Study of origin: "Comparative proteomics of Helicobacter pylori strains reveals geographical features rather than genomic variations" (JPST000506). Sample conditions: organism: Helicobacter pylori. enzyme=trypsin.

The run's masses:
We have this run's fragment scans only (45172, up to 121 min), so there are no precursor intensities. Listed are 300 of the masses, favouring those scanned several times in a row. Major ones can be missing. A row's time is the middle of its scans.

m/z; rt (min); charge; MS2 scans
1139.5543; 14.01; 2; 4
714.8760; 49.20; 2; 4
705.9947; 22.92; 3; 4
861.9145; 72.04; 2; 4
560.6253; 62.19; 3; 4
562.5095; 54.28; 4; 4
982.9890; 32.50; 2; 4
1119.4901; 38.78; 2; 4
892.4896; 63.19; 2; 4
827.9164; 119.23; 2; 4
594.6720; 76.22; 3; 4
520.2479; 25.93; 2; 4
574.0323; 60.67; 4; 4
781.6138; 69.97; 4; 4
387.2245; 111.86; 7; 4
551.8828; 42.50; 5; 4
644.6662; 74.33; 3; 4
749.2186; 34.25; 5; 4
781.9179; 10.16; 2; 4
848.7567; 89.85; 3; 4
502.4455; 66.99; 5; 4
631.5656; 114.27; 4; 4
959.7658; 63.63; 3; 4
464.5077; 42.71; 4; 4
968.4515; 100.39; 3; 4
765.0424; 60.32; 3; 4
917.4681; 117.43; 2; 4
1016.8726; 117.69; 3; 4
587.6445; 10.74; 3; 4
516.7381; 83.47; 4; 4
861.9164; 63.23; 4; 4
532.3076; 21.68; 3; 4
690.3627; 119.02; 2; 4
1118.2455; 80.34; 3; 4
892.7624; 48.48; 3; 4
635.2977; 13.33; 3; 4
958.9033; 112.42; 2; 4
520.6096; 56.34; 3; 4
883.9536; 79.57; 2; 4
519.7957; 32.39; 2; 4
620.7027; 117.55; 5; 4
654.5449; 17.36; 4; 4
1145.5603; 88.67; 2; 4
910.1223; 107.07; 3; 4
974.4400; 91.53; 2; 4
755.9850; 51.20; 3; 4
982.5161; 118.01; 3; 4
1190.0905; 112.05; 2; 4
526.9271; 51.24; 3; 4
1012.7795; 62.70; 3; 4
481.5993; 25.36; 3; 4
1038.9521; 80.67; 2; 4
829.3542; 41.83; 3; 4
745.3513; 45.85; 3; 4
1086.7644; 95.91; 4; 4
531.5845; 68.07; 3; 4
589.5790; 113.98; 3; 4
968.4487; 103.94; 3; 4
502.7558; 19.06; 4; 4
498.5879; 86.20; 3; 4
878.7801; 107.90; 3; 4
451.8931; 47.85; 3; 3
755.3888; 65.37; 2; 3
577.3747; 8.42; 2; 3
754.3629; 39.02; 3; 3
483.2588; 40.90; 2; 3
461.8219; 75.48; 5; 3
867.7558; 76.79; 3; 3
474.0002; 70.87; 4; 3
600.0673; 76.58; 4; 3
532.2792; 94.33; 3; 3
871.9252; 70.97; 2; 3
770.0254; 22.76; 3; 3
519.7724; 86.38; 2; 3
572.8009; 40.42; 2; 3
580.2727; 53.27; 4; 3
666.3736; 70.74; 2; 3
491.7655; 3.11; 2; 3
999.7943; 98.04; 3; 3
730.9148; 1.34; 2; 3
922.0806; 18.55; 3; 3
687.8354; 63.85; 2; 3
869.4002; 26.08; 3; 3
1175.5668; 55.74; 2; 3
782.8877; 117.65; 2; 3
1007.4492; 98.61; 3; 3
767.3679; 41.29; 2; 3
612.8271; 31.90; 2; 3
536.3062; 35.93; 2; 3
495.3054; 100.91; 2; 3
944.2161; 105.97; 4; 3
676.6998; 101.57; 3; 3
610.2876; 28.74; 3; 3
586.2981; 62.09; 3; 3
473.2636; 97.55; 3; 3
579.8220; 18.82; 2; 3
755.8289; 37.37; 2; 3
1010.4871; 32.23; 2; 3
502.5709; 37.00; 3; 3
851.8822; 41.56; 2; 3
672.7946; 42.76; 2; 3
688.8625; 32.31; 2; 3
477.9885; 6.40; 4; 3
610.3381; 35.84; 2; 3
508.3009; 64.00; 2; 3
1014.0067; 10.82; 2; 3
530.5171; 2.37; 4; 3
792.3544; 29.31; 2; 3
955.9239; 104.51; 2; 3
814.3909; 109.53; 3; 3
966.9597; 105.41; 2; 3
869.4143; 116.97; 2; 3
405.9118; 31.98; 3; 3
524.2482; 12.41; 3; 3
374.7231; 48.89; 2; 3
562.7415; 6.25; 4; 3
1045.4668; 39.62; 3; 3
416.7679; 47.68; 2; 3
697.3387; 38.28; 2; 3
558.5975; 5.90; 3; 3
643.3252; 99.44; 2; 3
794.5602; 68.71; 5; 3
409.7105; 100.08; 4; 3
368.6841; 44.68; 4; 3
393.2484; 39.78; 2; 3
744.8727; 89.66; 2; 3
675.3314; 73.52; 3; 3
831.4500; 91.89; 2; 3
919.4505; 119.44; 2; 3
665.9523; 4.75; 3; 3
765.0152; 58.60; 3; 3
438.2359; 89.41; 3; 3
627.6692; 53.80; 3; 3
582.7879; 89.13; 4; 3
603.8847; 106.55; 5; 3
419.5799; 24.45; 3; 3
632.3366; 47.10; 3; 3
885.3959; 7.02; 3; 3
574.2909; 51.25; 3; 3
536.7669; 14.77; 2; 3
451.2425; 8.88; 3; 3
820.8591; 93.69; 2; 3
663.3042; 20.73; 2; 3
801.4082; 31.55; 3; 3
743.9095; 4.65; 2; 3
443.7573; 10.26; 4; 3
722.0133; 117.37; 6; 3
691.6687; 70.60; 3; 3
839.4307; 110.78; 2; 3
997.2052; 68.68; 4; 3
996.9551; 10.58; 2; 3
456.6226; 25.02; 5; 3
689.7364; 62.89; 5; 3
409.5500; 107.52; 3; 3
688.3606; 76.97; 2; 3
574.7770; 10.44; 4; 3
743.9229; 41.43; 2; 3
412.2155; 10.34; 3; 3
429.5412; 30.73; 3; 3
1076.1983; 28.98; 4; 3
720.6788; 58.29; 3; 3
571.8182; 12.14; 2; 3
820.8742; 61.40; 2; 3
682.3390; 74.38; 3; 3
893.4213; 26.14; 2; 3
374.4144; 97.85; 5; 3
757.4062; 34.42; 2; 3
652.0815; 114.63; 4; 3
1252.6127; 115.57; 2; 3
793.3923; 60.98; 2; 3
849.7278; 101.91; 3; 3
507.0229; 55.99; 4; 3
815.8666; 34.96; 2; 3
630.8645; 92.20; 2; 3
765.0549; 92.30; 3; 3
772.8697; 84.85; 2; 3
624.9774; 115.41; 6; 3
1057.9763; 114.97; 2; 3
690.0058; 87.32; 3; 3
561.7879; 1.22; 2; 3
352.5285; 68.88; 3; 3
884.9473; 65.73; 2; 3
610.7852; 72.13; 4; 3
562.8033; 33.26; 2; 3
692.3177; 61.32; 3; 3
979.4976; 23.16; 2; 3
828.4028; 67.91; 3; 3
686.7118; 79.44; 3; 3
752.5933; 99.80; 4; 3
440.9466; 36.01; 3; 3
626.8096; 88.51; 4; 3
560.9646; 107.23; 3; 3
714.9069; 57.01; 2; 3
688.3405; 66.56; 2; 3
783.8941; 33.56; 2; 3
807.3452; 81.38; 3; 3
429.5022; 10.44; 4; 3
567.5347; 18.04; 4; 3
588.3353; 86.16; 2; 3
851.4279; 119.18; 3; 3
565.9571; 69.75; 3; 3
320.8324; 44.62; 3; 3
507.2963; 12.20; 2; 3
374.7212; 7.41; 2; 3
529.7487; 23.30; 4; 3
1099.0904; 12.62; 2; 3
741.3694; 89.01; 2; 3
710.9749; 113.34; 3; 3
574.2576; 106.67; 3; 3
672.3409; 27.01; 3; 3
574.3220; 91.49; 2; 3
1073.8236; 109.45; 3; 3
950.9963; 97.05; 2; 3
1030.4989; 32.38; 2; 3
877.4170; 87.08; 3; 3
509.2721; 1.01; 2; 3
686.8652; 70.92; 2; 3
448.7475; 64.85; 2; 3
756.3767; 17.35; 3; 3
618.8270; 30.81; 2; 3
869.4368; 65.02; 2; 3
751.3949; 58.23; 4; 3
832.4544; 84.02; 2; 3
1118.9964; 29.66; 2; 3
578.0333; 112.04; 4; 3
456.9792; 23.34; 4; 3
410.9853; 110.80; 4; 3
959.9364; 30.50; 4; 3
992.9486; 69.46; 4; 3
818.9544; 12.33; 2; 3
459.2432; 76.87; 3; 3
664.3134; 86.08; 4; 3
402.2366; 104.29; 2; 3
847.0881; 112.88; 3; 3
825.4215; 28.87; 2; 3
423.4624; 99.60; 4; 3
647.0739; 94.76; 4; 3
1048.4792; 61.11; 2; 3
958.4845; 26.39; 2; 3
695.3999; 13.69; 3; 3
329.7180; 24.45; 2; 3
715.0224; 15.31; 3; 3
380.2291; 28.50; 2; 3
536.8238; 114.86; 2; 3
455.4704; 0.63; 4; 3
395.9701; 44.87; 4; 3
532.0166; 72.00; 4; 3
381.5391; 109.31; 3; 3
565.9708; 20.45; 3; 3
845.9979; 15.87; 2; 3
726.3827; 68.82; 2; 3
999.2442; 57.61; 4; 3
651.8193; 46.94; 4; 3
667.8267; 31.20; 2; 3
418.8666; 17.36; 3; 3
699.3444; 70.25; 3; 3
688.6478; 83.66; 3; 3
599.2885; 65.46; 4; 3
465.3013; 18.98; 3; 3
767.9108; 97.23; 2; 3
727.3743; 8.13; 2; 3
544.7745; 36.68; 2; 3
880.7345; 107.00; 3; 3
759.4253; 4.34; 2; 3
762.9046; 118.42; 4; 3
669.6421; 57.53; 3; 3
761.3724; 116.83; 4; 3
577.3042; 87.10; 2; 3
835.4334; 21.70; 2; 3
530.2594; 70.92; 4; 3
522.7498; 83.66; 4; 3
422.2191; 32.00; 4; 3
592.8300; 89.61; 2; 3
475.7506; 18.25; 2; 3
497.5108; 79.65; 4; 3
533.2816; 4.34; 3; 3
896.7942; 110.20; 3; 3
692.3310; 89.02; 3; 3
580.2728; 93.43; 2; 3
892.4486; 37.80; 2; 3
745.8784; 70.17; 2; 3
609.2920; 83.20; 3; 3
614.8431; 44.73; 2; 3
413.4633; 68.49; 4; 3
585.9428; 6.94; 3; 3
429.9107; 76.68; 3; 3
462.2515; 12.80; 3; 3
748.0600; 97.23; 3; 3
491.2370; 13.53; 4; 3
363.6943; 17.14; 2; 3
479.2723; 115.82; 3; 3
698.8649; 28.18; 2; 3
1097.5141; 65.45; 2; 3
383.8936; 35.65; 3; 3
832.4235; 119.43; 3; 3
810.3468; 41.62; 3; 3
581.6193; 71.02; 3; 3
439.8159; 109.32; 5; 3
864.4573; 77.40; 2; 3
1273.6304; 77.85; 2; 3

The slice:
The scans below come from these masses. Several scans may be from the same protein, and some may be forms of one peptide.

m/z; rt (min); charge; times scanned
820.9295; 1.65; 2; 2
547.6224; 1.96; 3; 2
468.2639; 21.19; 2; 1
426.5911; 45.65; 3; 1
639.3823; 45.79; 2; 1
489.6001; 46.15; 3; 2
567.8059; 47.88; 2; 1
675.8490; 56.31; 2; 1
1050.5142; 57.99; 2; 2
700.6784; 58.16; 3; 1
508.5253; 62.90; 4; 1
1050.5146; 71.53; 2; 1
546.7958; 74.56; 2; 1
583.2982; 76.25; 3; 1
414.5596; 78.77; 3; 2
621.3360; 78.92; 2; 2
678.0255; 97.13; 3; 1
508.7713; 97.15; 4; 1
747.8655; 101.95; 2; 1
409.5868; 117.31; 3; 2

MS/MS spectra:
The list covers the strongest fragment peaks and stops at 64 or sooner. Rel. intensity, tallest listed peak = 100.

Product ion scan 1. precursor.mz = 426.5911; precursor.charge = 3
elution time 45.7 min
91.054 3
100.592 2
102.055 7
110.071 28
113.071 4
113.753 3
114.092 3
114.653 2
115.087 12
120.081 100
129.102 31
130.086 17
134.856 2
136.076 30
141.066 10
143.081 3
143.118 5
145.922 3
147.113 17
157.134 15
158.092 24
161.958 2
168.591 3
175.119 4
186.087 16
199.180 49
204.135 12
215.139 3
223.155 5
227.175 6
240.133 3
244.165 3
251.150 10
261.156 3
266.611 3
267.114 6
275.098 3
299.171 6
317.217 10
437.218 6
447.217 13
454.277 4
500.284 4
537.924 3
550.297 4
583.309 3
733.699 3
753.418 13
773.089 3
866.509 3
ID: LINALGIEHIGK, 99%
Peak identities: 102.055 Imm-E; 110.071 Imm-H; 129.102 y1-H2O; 130.086 y1-NH3; 147.113 y1; 199.180 a2; 204.135 y2; 227.175 b2; 299.171 internal-INA; 317.217 y3; 454.277 y4; 753.418 y7; 866.509 y8

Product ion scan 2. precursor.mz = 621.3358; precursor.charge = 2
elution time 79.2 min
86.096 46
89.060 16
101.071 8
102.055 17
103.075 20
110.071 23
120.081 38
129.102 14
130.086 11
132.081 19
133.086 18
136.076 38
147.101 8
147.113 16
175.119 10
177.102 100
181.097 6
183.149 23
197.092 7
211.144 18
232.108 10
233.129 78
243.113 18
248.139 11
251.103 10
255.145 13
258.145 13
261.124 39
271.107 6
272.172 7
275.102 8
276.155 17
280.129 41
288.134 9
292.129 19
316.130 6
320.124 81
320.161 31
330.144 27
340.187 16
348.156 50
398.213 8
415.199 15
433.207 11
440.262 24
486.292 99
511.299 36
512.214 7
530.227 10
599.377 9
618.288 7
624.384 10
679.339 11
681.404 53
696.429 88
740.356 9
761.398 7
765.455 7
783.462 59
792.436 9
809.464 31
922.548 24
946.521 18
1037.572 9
ID: (cam)-FDLQGIAPAPR, 80%; or FD(cam)LQGIAPAPR, 5%; or something else, 15%
The fragments leave the site open.
Peak identities for the first candidate: 86.096 Imm-L/I; 101.071 Imm-Q; 120.081 Imm-F; 175.119 y1; 177.102 a1; 255.145 y2-NH3; 272.172 y2; 292.129 a2; 320.124 b2; 415.199 b3-H2O; 433.207 b3; 440.262 y4; 511.299 y5; 618.288 b5; 624.384 y6; 681.404 y7; 792.436 y8-NH3; 809.464 y8; 922.548 y9; 1037.572 y10

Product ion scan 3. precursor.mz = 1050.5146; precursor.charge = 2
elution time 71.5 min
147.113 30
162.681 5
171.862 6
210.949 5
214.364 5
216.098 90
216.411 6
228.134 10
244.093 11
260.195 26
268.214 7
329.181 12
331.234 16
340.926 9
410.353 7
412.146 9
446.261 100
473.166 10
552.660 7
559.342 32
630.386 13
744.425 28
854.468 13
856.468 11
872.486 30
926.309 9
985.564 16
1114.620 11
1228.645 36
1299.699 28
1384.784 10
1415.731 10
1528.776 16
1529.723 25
ID: TNLNENDANEIQNAIN(deam)ALK, 99%
Peak identities: 147.113 y1; 216.098 b2; 228.134 internal-NL; 244.093 internal-NE; 260.195 y2; 329.181 b3; 331.234 y3; 446.261 y4; 473.166 internal-NEND; 559.342 y5; 630.386 y6; 744.425 y7; 872.486 y8; 985.564 y9; 1114.620 y10; 1228.645 y11; 1299.699 y12; 1528.776 y14

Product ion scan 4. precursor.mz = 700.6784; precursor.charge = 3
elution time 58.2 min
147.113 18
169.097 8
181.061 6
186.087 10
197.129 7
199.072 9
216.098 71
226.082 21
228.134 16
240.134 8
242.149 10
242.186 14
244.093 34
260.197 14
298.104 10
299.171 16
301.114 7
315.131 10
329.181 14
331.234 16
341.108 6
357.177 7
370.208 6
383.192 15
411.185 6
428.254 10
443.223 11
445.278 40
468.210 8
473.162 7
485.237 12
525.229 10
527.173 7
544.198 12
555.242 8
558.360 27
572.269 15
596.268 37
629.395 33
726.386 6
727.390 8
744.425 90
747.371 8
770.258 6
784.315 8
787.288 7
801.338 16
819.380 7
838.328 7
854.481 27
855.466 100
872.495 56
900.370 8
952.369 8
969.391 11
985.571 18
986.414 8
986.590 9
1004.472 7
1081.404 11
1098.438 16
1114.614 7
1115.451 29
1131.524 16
Same neutral mass as scan 3, in a different charge state, but 13 min earlier. A modification may sit on another residue here, which would move the fragments between the two sites. Recurring here: scan 3's b3, y1, y2, y3, y7, y8, y9 and y10.
ID: TNLNENDANEIQN(deam)AINALK, 99%
Peak identities: 147.113 y1; 186.087 internal-AN; 199.072 b2-NH3; 216.098 b2; 226.082 internal-NE-H2O; 228.134 internal-NL; 242.149 internal-IQ; 242.186 y2-H2O; 244.093 internal-NE; 260.197 y2; 299.171 internal-AIN; 301.114 internal-NDA; 315.131 internal-ANE; 329.181 b3; 331.234 y3; 357.177 internal-LNE; 370.208 internal-AINA; 428.254 y4-NH3; 443.223 b4; 445.278 y4; 473.162 internal-NEND; 485.237 internal-NEIQ; 555.242 b5-NH3; 558.360 y5; 572.269 b5; 629.395 y6; 727.390 y7-NH3; 744.425 y7; 784.315 b7-NH3; 801.338 b7; 855.466 y8-NH3; 872.495 y8; 969.391 b9-NH3; 985.571 y9; 986.414 b9; 1098.438 b10-NH3; 1114.614 y10; 1115.451 b10

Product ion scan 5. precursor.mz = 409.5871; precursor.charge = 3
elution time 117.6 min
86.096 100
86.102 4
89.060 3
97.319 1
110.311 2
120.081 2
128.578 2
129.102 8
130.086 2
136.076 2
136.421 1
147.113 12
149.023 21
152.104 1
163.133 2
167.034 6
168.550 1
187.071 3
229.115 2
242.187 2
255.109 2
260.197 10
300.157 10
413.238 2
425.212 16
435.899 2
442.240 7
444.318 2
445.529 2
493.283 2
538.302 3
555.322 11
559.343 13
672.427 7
ID: KAQNLLDAILK, 99%
Peak identities: 86.096 Imm-L/I; 129.102 y1-H2O; 130.086 y1-NH3; 147.113 y1; 187.071 internal-DA; 229.115 internal-LD; 242.187 y2-H2O; 260.197 y2; 300.157 internal-LDA; 413.238 internal-LLDA; 425.212 b4-NH3; 442.240 b4; 444.318 y4; 538.302 b5-NH3; 555.322 b5; 559.343 y5; 672.427 y6

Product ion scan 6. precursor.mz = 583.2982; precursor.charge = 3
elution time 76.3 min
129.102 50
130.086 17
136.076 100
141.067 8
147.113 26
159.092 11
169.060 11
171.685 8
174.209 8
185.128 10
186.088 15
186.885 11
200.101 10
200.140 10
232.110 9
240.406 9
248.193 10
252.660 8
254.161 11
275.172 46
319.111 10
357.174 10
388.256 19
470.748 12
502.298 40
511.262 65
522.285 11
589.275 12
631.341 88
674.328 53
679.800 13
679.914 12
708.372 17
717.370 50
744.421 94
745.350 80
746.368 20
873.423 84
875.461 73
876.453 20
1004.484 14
ID: PRQEYAQMLENLGAK, 99%
Peak identities: 129.102 y1-H2O; 130.086 y1-NH3; 136.076 Imm-Y; 147.113 y1; 200.101 internal-AQ; 200.140 y2-H2O; 254.161 b2; 275.172 y3; 357.174 internal-LEN; 388.256 y4; 502.298 y5; 511.262 b4; 631.341 y6; 674.328 b5; 744.421 y7; 873.423 b7; 875.461 y8

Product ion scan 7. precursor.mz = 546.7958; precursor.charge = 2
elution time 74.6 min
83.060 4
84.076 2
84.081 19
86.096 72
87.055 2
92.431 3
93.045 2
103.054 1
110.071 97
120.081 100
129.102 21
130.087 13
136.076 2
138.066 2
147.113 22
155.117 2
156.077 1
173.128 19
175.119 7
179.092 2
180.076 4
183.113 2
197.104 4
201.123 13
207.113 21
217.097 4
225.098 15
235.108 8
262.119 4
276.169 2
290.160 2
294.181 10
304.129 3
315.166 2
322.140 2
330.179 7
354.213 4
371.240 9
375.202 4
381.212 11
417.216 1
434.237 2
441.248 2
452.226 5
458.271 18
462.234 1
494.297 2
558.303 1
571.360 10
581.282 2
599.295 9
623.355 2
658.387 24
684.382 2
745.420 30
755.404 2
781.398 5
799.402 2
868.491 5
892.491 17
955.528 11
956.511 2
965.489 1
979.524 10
ID: HSLNFLSFK, 99%
Peak identities: 84.081 Imm-K-NH3; 86.096 Imm-L/I; 87.055 Imm-N; 110.071 Imm-H; 120.081 Imm-F; 129.102 y1-H2O; 130.087 y1-NH3; 147.113 y1; 173.128 internal-SL-CO; 183.113 internal-SL-H2O; 197.104 a2; 201.123 internal-SL; 207.113 internal-SF-CO; 217.097 internal-SF-H2O; 225.098 b2; 235.108 internal-SF; 262.119 internal-NF; 276.169 y2-H2O; 294.181 y2; 315.166 internal-SLN; 375.202 internal-LNF; 381.212 y3; 452.226 b4; 462.234 internal-SLNF; 494.297 y4; 581.282 b5-H2O; 599.295 b5; 623.355 y5-H2O; 755.404 y6; 781.398 b7-H2O; 799.402 b7; 868.491 y7; 955.528 y8

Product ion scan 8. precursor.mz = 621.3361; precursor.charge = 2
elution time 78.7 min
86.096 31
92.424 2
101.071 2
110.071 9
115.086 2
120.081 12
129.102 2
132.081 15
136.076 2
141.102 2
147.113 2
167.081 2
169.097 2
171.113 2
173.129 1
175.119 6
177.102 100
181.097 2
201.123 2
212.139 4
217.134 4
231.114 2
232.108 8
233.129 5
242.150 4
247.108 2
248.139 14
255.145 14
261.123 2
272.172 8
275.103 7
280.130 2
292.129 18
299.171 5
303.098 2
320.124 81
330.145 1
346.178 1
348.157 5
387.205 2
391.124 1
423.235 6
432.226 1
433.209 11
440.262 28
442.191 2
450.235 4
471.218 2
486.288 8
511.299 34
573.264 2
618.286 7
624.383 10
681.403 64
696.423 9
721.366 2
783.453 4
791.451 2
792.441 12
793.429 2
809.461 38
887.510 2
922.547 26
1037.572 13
ID: (cam)-FDLQGIAPAPR, 85%; or something else, 15%
Peak identities: 86.096 Imm-L/I; 101.071 Imm-Q; 120.081 Imm-F; 141.102 internal-AP-CO; 169.097 internal-AP; 171.113 internal-GI; 175.119 y1; 177.102 a1; 242.150 internal-LQ; 255.145 y2-NH3; 272.172 y2; 292.129 a2; 299.171 internal-LQG; 320.124 b2; 423.235 y4-NH3; 433.209 b3; 440.262 y4; 511.299 y5; 618.286 b5; 624.383 y6; 681.403 y7; 792.441 y8-NH3; 809.461 y8; 922.547 y9; 1037.572 y10

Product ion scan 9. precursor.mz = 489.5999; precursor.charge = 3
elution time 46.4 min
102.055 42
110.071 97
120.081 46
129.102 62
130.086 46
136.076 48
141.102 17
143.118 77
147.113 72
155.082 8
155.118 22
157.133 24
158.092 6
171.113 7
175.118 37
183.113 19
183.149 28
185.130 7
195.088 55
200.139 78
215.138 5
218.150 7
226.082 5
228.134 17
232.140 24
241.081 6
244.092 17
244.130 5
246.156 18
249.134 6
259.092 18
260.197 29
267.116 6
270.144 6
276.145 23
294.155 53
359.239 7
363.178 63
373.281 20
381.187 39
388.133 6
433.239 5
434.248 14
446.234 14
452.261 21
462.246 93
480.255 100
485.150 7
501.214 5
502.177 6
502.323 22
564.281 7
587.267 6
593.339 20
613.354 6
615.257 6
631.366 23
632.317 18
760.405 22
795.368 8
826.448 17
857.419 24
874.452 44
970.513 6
ID: HGVSVLNEEELLK, 99%
Peak identities: 102.055 Imm-E; 110.071 Imm-H; 129.102 y1-H2O; 130.086 y1-NH3; 147.113 y1; 195.088 b2; 200.139 internal-LN-CO; 226.082 internal-NE-H2O; 228.134 internal-LN; 241.081 internal-EE-H2O; 244.092 internal-NE; 244.130 internal-GVS; 259.092 internal-EE; 260.197 y2; 276.145 b3-H2O; 294.155 b3; 363.178 b4-H2O; 373.281 y3; 381.187 b4; 388.133 internal-EEE; 452.261 a5; 462.246 b5-H2O; 480.255 b5; 502.177 internal-NEEE; 502.323 y4; 593.339 b6; 613.354 y5-H2O; 631.366 y5; 760.405 y6; 857.419 y7-NH3; 874.452 y7; 970.513 y8-NH3

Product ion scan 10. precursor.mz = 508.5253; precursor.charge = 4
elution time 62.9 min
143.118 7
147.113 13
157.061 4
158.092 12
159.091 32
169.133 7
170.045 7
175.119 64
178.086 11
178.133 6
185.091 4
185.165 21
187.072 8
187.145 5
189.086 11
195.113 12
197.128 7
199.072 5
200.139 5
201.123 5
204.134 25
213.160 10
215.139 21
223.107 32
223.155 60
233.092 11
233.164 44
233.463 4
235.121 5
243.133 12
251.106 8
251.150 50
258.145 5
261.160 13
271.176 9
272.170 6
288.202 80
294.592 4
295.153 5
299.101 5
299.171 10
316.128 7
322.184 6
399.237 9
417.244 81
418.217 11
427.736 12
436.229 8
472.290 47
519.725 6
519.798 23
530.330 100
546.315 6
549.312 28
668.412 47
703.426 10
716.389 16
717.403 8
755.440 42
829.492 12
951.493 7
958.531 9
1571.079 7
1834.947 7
ID: HIANIPHAIAYNGEIEIR, 99%
Peak identities: 158.092 y1-NH3; 175.119 y1; 187.072 internal-GE; 215.139 internal-EI-CO; 223.155 a2; 235.121 internal-PH; 243.133 internal-EI; 251.150 b2; 271.176 y2-NH3; 288.202 y2; 299.171 internal-IAN; 322.184 b3; 399.237 y3-H2O; 417.244 y3; 418.217 b4-H2O; 427.736 b8++; 436.229 b4; 519.798 b10++; 530.330 y4; 549.312 b5; 716.389 y6

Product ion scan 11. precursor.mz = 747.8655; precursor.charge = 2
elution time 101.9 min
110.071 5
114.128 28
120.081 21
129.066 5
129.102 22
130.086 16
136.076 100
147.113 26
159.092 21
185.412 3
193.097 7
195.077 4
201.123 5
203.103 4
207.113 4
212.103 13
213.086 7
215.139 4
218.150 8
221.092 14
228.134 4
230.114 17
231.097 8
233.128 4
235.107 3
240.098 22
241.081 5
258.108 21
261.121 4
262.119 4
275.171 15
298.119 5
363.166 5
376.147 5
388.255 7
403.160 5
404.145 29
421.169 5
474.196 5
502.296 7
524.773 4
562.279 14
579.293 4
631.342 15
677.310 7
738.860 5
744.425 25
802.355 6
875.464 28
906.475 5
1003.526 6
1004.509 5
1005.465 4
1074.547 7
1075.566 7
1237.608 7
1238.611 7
Relative to scan 6, the neutral mass is about 253.16 Da lighter. Recurring here: that scan's y1, y3, y4, y5, y6, y7 and y8. Moved by the same mass: that scan's b4 to 258.108 (b2 here), b5 to 421.169 (b3 here).
ID: QEYAQMLENLGAK, 99%
Peak identities: 129.066 internal-GA; 129.102 y1-H2O; 130.086 y1-NH3; 136.076 Imm-Y; 147.113 y1; 201.123 y2-NH3; 207.113 internal-YA-CO; 218.150 y2; 228.134 internal-NL; 230.114 a2; 235.107 internal-YA; 240.098 b2-H2O; 241.081 b2-NH3; 258.108 b2; 275.171 y3; 363.166 internal-YAQ; 388.255 y4; 403.160 b3-H2O; 404.145 b3-NH3; 421.169 b3; 474.196 b4-H2O; 502.296 y5; 631.342 y6; 738.860 precursor-H2O++; 744.425 y7; 875.464 y8; 1003.526 y9; 1074.547 y10; 1237.608 y11; 1238.611 y11 isotope

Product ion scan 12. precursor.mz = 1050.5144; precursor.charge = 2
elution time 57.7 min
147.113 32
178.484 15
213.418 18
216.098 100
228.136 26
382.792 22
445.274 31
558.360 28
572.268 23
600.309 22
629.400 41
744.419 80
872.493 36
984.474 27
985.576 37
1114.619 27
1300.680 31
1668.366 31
The same precursor as scan 3, but 14 min earlier. A modification may sit on another residue here, which would move the fragments between the two sites. Shared peaks include that scan's b2, y1, y7, y8, y9 and y10.
ID: TNLNENDANEIQN(deam)AINALK, 98%
Peak identities: 147.113 y1; 216.098 b2; 228.136 internal-NL; 445.274 y4; 558.360 y5; 572.268 b5; 629.400 y6; 744.419 y7; 872.493 y8; 985.576 y9; 1114.619 y10

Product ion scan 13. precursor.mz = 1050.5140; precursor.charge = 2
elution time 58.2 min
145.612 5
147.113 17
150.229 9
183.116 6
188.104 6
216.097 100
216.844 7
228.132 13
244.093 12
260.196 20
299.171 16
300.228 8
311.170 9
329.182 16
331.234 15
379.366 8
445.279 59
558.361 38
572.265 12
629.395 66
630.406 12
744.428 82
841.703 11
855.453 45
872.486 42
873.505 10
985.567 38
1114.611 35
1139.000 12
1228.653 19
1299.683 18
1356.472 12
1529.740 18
Same neutral mass as scan 4, at another charge and at about the same time. The peaks in common include scan 4's y3, y4, y5, y6, y7, y8, y9 and y10.
ID: TNLNENDANEIQN(deam)AINALK, 99%
Peak identities: 147.113 y1; 188.104 a2; 216.097 b2; 228.132 internal-NL; 244.093 internal-NE; 260.196 y2; 299.171 internal-AIN; 311.170 b3-H2O; 329.182 b3; 331.234 y3; 445.279 y4; 558.361 y5; 572.265 b5; 629.395 y6; 744.428 y7; 855.453 y8-NH3; 872.486 y8; 985.567 y9; 1114.611 y10; 1228.653 y11; 1299.683 y12

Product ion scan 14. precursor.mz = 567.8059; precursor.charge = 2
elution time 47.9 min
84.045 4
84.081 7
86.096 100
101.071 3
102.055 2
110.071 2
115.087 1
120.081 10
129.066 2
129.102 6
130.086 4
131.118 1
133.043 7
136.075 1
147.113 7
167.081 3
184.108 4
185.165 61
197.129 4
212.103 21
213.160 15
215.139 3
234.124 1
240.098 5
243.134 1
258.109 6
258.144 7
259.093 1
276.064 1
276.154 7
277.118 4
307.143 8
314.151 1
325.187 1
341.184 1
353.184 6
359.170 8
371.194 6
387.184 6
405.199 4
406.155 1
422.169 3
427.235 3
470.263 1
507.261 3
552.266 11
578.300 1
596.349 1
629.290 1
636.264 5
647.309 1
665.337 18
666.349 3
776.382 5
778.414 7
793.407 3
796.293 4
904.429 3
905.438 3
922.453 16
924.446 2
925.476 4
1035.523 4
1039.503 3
ID: VIEQLFEEK, 99%
Peak identities: 84.045 Imm-E-H2O; 84.081 Imm-K-NH3; 86.096 Imm-L/I; 101.071 Imm-Q; 102.055 Imm-E; 120.081 Imm-F; 129.102 y1-H2O; 130.086 y1-NH3; 147.113 y1; 185.165 a2; 213.160 b2; 215.139 internal-IE-CO; 240.098 internal-EQ-H2O; 243.134 internal-IE; 258.109 internal-EQ; 258.144 y2-H2O; 259.093 internal-EE; 276.154 y2; 277.118 internal-FE; 353.184 internal-IEQ-H2O; 371.194 internal-IEQ; 387.184 y3-H2O; 405.199 y3; 470.263 b4; 552.266 y4; 776.382 y6-NH3; 793.407 y6; 904.429 y7-H2O; 905.438 y7-H2O isotope; 922.453 y7; 1035.523 y8

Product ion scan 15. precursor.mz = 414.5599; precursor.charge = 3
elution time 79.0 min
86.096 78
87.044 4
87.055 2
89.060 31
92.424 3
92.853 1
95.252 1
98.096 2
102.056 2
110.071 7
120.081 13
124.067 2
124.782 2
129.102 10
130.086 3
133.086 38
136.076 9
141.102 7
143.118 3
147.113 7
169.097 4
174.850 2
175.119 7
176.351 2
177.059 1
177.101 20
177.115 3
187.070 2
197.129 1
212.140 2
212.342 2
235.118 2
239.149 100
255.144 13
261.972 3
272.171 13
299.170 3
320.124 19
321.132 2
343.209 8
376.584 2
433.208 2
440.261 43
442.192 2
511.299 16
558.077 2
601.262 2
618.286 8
Same neutral mass as scan 8, in a different charge state and at about the same time. Shared peaks include that scan's b2, b3, b5, y1, y2, y4 and y5.
ID: (cam)-FDLQGIAPAPR, 65%; or FD(cam)LQGIAPAPR, 10%; or something else, 25%
The fragments leave the site open.
Peak identities for the first candidate: 86.096 Imm-L/I; 120.081 Imm-F; 141.102 internal-AP-CO; 169.097 internal-AP; 175.119 y1; 177.101 a1; 255.144 y2-NH3; 272.171 y2; 299.170 internal-LQG; 320.124 b2; 343.209 y3; 433.208 b3; 440.261 y4; 511.299 y5; 601.262 b5-NH3; 618.286 b5

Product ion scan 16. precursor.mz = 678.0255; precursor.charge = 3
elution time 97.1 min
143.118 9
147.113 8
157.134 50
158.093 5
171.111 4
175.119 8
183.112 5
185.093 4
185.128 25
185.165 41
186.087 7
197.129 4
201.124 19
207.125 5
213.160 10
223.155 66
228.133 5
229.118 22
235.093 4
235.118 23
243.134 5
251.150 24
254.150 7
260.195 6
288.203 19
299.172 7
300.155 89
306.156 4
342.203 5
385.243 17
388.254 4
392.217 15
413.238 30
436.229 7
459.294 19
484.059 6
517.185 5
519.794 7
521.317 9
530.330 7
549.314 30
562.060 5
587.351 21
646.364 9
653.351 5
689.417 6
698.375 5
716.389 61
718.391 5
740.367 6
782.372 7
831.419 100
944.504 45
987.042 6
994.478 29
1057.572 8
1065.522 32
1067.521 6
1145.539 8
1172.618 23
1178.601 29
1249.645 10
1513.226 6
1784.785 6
Against scan 10, this peptide measures about 0.98 Da heavier. The peaks in common include scan 10's b2, b4, b5, b10++, y1, y2, y4 and y6.
ID: HIANIPHAIAYN(deam)GEIEIR, 98%
Peak identities: 157.134 internal-IA-CO; 158.093 y1-NH3; 175.119 y1; 185.128 internal-IA; 186.087 internal-AN; 207.125 internal-PH-CO; 223.155 a2; 228.133 internal-NI; 235.118 internal-PH; 243.134 internal-EI; 251.150 b2; 288.203 y2; 299.172 internal-IAN; 300.155 internal-GEI; 306.156 internal-PHA; 392.217 b7++; 436.229 b4; 519.794 b10++; 521.317 a5; 530.330 y4; 549.314 b5; 646.364 b6; 698.375 y6-H2O; 716.389 y6; 831.419 y7; 994.478 y8; 1065.522 y9; 1178.601 y10; 1249.645 y11

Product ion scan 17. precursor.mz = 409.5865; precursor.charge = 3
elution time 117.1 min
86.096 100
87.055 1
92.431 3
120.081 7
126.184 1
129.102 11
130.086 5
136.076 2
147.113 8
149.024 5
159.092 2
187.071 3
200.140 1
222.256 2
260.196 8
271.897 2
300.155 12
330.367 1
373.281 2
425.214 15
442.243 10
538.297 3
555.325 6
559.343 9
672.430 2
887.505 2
Same precursor as scan 5. Recurring here: that scan's b4, b5, y1, y2, y5 and y6.
ID: KAQNLLDAILK, 99%
Peak identities: 86.096 Imm-L/I; 87.055 Imm-N; 129.102 y1-H2O; 130.086 y1-NH3; 147.113 y1; 187.071 internal-DA; 200.140 b2; 260.196 y2; 300.155 internal-LDA; 373.281 y3; 425.214 b4-NH3; 442.243 b4; 538.297 b5-NH3; 555.325 b5; 559.343 y5; 672.430 y6

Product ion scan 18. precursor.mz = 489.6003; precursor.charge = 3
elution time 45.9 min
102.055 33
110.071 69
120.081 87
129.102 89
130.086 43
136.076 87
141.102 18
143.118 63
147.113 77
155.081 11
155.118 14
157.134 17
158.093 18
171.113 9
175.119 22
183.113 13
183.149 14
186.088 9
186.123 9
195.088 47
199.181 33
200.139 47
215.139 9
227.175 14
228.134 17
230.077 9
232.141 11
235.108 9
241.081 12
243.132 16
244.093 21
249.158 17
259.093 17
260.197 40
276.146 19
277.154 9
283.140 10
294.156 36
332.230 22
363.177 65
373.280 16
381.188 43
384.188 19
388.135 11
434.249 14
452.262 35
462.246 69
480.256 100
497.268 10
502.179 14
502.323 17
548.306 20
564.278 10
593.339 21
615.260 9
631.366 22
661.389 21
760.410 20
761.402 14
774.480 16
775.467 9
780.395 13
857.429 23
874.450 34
The same precursor as scan 9. The peaks in common include scan 9's b6, y1, y2, y3, y4, y5, y6 and y7.
ID: HGVSVLNEEELLK, 99%
Peak identities: 102.055 Imm-E; 110.071 Imm-H; 129.102 y1-H2O; 130.086 y1-NH3; 147.113 y1; 195.088 b2; 199.181 internal-LL-CO; 200.139 internal-LN-CO; 215.139 internal-EL-CO; 227.175 internal-LL; 228.134 internal-LN; 241.081 internal-EE-H2O; 243.132 internal-EL; 244.093 internal-NE; 259.093 internal-EE; 260.197 y2; 276.146 b3-H2O; 294.156 b3; 363.177 b4-H2O; 373.280 y3; 381.188 b4; 388.135 internal-EEE; 452.262 a5; 462.246 b5-H2O; 480.256 b5; 502.179 internal-NEEE; 502.323 y4; 593.339 b6; 631.366 y5; 760.410 y6; 857.429 y7-NH3; 874.450 y7

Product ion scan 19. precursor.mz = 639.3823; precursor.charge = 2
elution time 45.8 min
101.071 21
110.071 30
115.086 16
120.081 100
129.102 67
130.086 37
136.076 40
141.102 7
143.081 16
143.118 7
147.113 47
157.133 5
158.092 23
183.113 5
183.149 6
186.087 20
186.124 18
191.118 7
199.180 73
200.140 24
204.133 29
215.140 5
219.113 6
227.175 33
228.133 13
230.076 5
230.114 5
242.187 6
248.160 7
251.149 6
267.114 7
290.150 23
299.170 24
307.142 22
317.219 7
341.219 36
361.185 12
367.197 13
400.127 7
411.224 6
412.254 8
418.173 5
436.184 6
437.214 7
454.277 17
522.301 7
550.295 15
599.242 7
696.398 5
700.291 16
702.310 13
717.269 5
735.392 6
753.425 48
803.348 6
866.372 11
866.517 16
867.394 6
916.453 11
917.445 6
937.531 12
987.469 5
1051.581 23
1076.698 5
Same neutral mass as scan 1, at another charge and at about the same time. Shared peaks include that scan's b2, y1, y2, y3, y4, y7 and y8.
ID: LINALGIEHIGK, 99%
Peak identities: 110.071 Imm-H; 129.102 y1-H2O; 130.086 y1-NH3; 147.113 y1; 186.124 y2-H2O; 199.180 a2; 204.133 y2; 227.175 b2; 299.170 internal-INA; 317.219 y3; 341.219 b3; 412.254 b4; 437.214 internal-GIEH; 454.277 y4; 696.398 y6; 753.425 y7; 866.517 y8; 1051.581 y10

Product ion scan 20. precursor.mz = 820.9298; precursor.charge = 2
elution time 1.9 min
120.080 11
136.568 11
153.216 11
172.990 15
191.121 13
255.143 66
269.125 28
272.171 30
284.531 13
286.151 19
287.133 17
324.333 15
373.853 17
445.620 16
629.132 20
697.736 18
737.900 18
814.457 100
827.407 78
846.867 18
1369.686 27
ID: ERLNANEPLFANPR, 60%; or something else, 40%
Peak identities: 120.080 Imm-F; 255.143 y2-NH3; 269.125 b2-NH3; 272.171 y2; 286.151 b2; 814.457 y7; 827.407 b7; 1369.686 b12

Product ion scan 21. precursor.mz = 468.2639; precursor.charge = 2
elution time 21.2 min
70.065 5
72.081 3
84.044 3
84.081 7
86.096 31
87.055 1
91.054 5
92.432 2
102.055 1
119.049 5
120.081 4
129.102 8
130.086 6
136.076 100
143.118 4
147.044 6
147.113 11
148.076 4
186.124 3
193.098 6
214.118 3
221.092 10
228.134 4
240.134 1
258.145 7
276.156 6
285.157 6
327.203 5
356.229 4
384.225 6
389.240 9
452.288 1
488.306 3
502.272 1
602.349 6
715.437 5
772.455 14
ID: YGLNVLEK, 99%
Peak identities: 72.081 Imm-V; 84.044 Imm-E-H2O; 84.081 Imm-K-NH3; 86.096 Imm-L/I; 87.055 Imm-N; 102.055 Imm-E; 129.102 y1-H2O; 130.086 y1-NH3; 136.076 Imm-Y; 147.113 y1; 186.124 internal-NV-CO; 193.098 a2; 214.118 internal-NV; 221.092 b2; 228.134 internal-LN; 258.145 y2-H2O; 276.156 y2; 285.157 internal-GLN; 327.203 internal-LNV; 384.225 internal-GLNV; 389.240 y3; 488.306 y4; 602.349 y5; 715.437 y6; 772.455 y7

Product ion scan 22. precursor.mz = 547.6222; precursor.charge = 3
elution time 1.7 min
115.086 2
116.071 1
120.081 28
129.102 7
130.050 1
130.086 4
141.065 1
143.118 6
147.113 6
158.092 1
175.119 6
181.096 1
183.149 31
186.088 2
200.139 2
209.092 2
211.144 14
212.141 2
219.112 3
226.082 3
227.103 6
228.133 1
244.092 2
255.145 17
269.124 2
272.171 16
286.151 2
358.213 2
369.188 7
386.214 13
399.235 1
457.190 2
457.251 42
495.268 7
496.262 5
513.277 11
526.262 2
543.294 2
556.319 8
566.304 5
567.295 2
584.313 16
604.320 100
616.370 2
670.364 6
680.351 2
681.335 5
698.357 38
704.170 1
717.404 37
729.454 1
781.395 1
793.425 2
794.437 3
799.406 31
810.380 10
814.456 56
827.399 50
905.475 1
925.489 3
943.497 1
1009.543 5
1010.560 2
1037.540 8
ID: ERLNANEPLFANPR, 99%
Peak identities: 120.081 Imm-F; 158.092 y1-NH3; 175.119 y1; 183.149 internal-PL-CO; 186.088 internal-NA; 200.139 internal-LN-CO; 209.092 internal-EP-H2O; 211.144 internal-PL; 219.112 internal-FA; 226.082 internal-NE-H2O; 227.103 internal-EP; 228.133 internal-LN; 244.092 internal-NE; 255.145 y2-NH3; 269.124 b2-NH3; 272.171 y2; 286.151 b2; 358.213 internal-PLF; 369.188 y3-NH3; 386.214 y3; 399.235 b3; 457.251 y4; 495.268 b4-H2O; 513.277 b4; 543.294 internal-PLFAN; 556.319 a5; 566.304 b5-H2O; 584.313 b5; 604.320 y5; 670.364 a6; 680.351 b6-H2O; 681.335 b6-NH3; 698.357 b6; 717.404 y6; 799.406 a7; 810.380 b7-NH3; 814.456 y7; 827.399 b7; 925.489 y8-H2O; 943.497 y8; 1009.543 a9; 1037.540 b9

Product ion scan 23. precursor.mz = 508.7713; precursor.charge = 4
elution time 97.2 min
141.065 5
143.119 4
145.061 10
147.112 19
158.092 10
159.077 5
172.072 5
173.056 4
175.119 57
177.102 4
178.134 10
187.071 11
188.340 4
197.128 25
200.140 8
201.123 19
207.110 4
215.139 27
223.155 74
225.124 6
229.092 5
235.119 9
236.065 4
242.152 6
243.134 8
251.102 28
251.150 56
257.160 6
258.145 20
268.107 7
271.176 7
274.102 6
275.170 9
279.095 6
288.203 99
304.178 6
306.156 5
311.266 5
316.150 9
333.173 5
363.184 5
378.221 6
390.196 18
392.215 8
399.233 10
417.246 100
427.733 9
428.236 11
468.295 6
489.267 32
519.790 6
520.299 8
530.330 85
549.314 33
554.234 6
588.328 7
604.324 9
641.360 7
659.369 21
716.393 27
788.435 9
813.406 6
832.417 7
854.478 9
Same neutral mass as scan 16, in a different charge state and at about the same time. Shared peaks include scan 16's b2, b5, b7++, b10++, y1, y2, y4 and y6.
ID: HIANIPHAIAYN(deam)GEIEIR, 90%
Peak identities: 145.061 internal-N(deam)G-CO; 158.092 y1-NH3; 159.077 internal-GE-CO; 173.056 internal-N(deam)G; 175.119 y1; 187.071 internal-GE; 215.139 internal-EI-CO; 223.155 a2; 225.124 internal-EI-H2O; 235.119 internal-PH; 243.134 internal-EI; 251.102 internal-YN(deam)-CO; 251.150 b2; 271.176 y2-NH3; 279.095 internal-YN(deam); 288.203 y2; 304.178 b3-H2O; 306.156 internal-PHA; 392.215 b7++; 399.233 y3-H2O; 417.246 y3; 427.733 b8++; 519.790 b10++; 530.330 y4; 549.314 b5; 641.360 y5-H2O; 659.369 y5; 716.393 y6; 813.406 y7-H2O

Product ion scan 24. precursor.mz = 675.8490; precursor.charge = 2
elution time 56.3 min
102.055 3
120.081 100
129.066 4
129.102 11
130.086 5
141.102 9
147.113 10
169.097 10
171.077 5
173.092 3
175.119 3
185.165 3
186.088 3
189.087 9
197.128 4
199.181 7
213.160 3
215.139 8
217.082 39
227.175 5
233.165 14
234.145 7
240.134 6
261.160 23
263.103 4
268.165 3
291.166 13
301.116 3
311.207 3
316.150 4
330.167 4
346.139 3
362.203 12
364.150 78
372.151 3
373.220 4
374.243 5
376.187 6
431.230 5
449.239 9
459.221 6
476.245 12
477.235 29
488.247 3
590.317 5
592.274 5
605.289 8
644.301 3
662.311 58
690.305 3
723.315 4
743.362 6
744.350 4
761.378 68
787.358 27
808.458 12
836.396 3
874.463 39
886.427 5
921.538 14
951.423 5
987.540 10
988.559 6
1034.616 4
ID: TDFLIVGENAGSK, 99%
Peak identities: 102.055 Imm-E; 120.081 Imm-F; 129.066 internal-AG; 129.102 y1-H2O; 130.086 y1-NH3; 147.113 y1; 185.165 internal-IV-CO; 186.088 internal-NA; 189.087 a2; 199.181 internal-LI-CO; 213.160 internal-IV; 217.082 b2; 227.175 internal-LI; 233.165 internal-FL-CO; 234.145 y2; 261.160 internal-FL; 263.103 internal-DF; 291.166 y3; 301.116 internal-GEN; 346.139 b3-H2O; 362.203 y4; 364.150 b3; 372.151 internal-GENA; 374.243 internal-FLI; 376.187 internal-DFL; 449.239 a4; 459.221 b4-H2O; 476.245 y5; 477.235 b4; 590.317 b5; 605.289 y6; 644.301 y7-H2O; 662.311 y7; 743.362 y8-H2O; 744.350 y8-NH3; 761.378 y8; 874.463 y9; 987.540 y10

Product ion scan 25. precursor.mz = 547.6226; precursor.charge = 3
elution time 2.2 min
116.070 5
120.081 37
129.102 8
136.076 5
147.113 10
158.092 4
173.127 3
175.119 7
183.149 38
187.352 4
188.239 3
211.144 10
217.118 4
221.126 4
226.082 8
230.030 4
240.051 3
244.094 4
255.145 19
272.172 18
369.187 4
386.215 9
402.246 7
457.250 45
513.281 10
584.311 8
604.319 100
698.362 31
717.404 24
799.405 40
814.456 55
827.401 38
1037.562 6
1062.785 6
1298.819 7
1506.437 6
Same precursor as scan 22. Shared peaks include scan 22's b7, y1, y2, y3, y4, y5, y6 and y7.
ID: ERLNANEPLFANPR, 99%
Peak identities: 120.081 Imm-F; 158.092 y1-NH3; 175.119 y1; 183.149 internal-PL-CO; 211.144 internal-PL; 226.082 internal-NE-H2O; 244.094 internal-NE; 255.145 y2-NH3; 272.172 y2; 369.187 y3-NH3; 386.215 y3; 457.250 y4; 513.281 b4; 584.311 b5; 604.319 y5; 698.362 b6; 717.404 y6; 799.405 a7; 814.456 y7; 827.401 b7

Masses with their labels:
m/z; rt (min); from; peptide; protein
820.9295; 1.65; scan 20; ERLNANEPLFANPR (uncertain); ligA, if the peptide is right
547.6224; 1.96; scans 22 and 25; ERLNANEPLFANPR; ligA
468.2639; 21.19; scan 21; YGLNVLEK; ligA
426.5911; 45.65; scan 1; LINALGIEHIGK; ligA
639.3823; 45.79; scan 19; LINALGIEHIGK; ligA
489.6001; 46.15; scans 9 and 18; HGVSVLNEEELLK; ligA
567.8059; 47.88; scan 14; VIEQLFEEK; ligA
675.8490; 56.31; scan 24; TDFLIVGENAGSK; a variant or close relative of ligA
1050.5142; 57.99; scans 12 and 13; TNLNENDANEIQN(deam)AINALK; dnaK
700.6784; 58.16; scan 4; TNLNENDANEIQN(deam)AINALK; dnaK
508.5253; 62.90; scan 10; HIANIPHAIAYNGEIEIR; ligA
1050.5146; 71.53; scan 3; TNLNENDANEIQNAIN(deam)ALK; dnaK
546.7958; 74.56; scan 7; HSLNFLSFK; ligA
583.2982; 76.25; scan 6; PRQEYAQMLENLGAK; ligA
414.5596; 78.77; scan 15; (cam)-FDLQGIAPAPR (uncertain); dnaK, if the peptide is right
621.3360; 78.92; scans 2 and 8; (cam)-FDLQGIAPAPR; dnaK
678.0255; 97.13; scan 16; HIANIPHAIAYN(deam)GEIEIR; ligA
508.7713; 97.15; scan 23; HIANIPHAIAYN(deam)GEIEIR; ligA
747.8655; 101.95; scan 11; QEYAQMLENLGAK; ligA
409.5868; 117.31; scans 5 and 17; KAQNLLDAILK; ligA

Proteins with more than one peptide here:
- Scans 1, 5, 6, 7, 9, 10, 11, 14, 16, 17, 18, 19, 21, 22, 23, 24 and 25: 11 peptides of DNA ligase (ligA, O25336) or of its close relatives. Scan 20 may belong here too.
- Scans 2, 3, 4, 8, 12 and 13: 2 peptides of Chaperone protein DnaK (dnaK, P55994). These scans cover residues 451-461 and 549-567 of its 620 residues. Scan 15 may belong here too.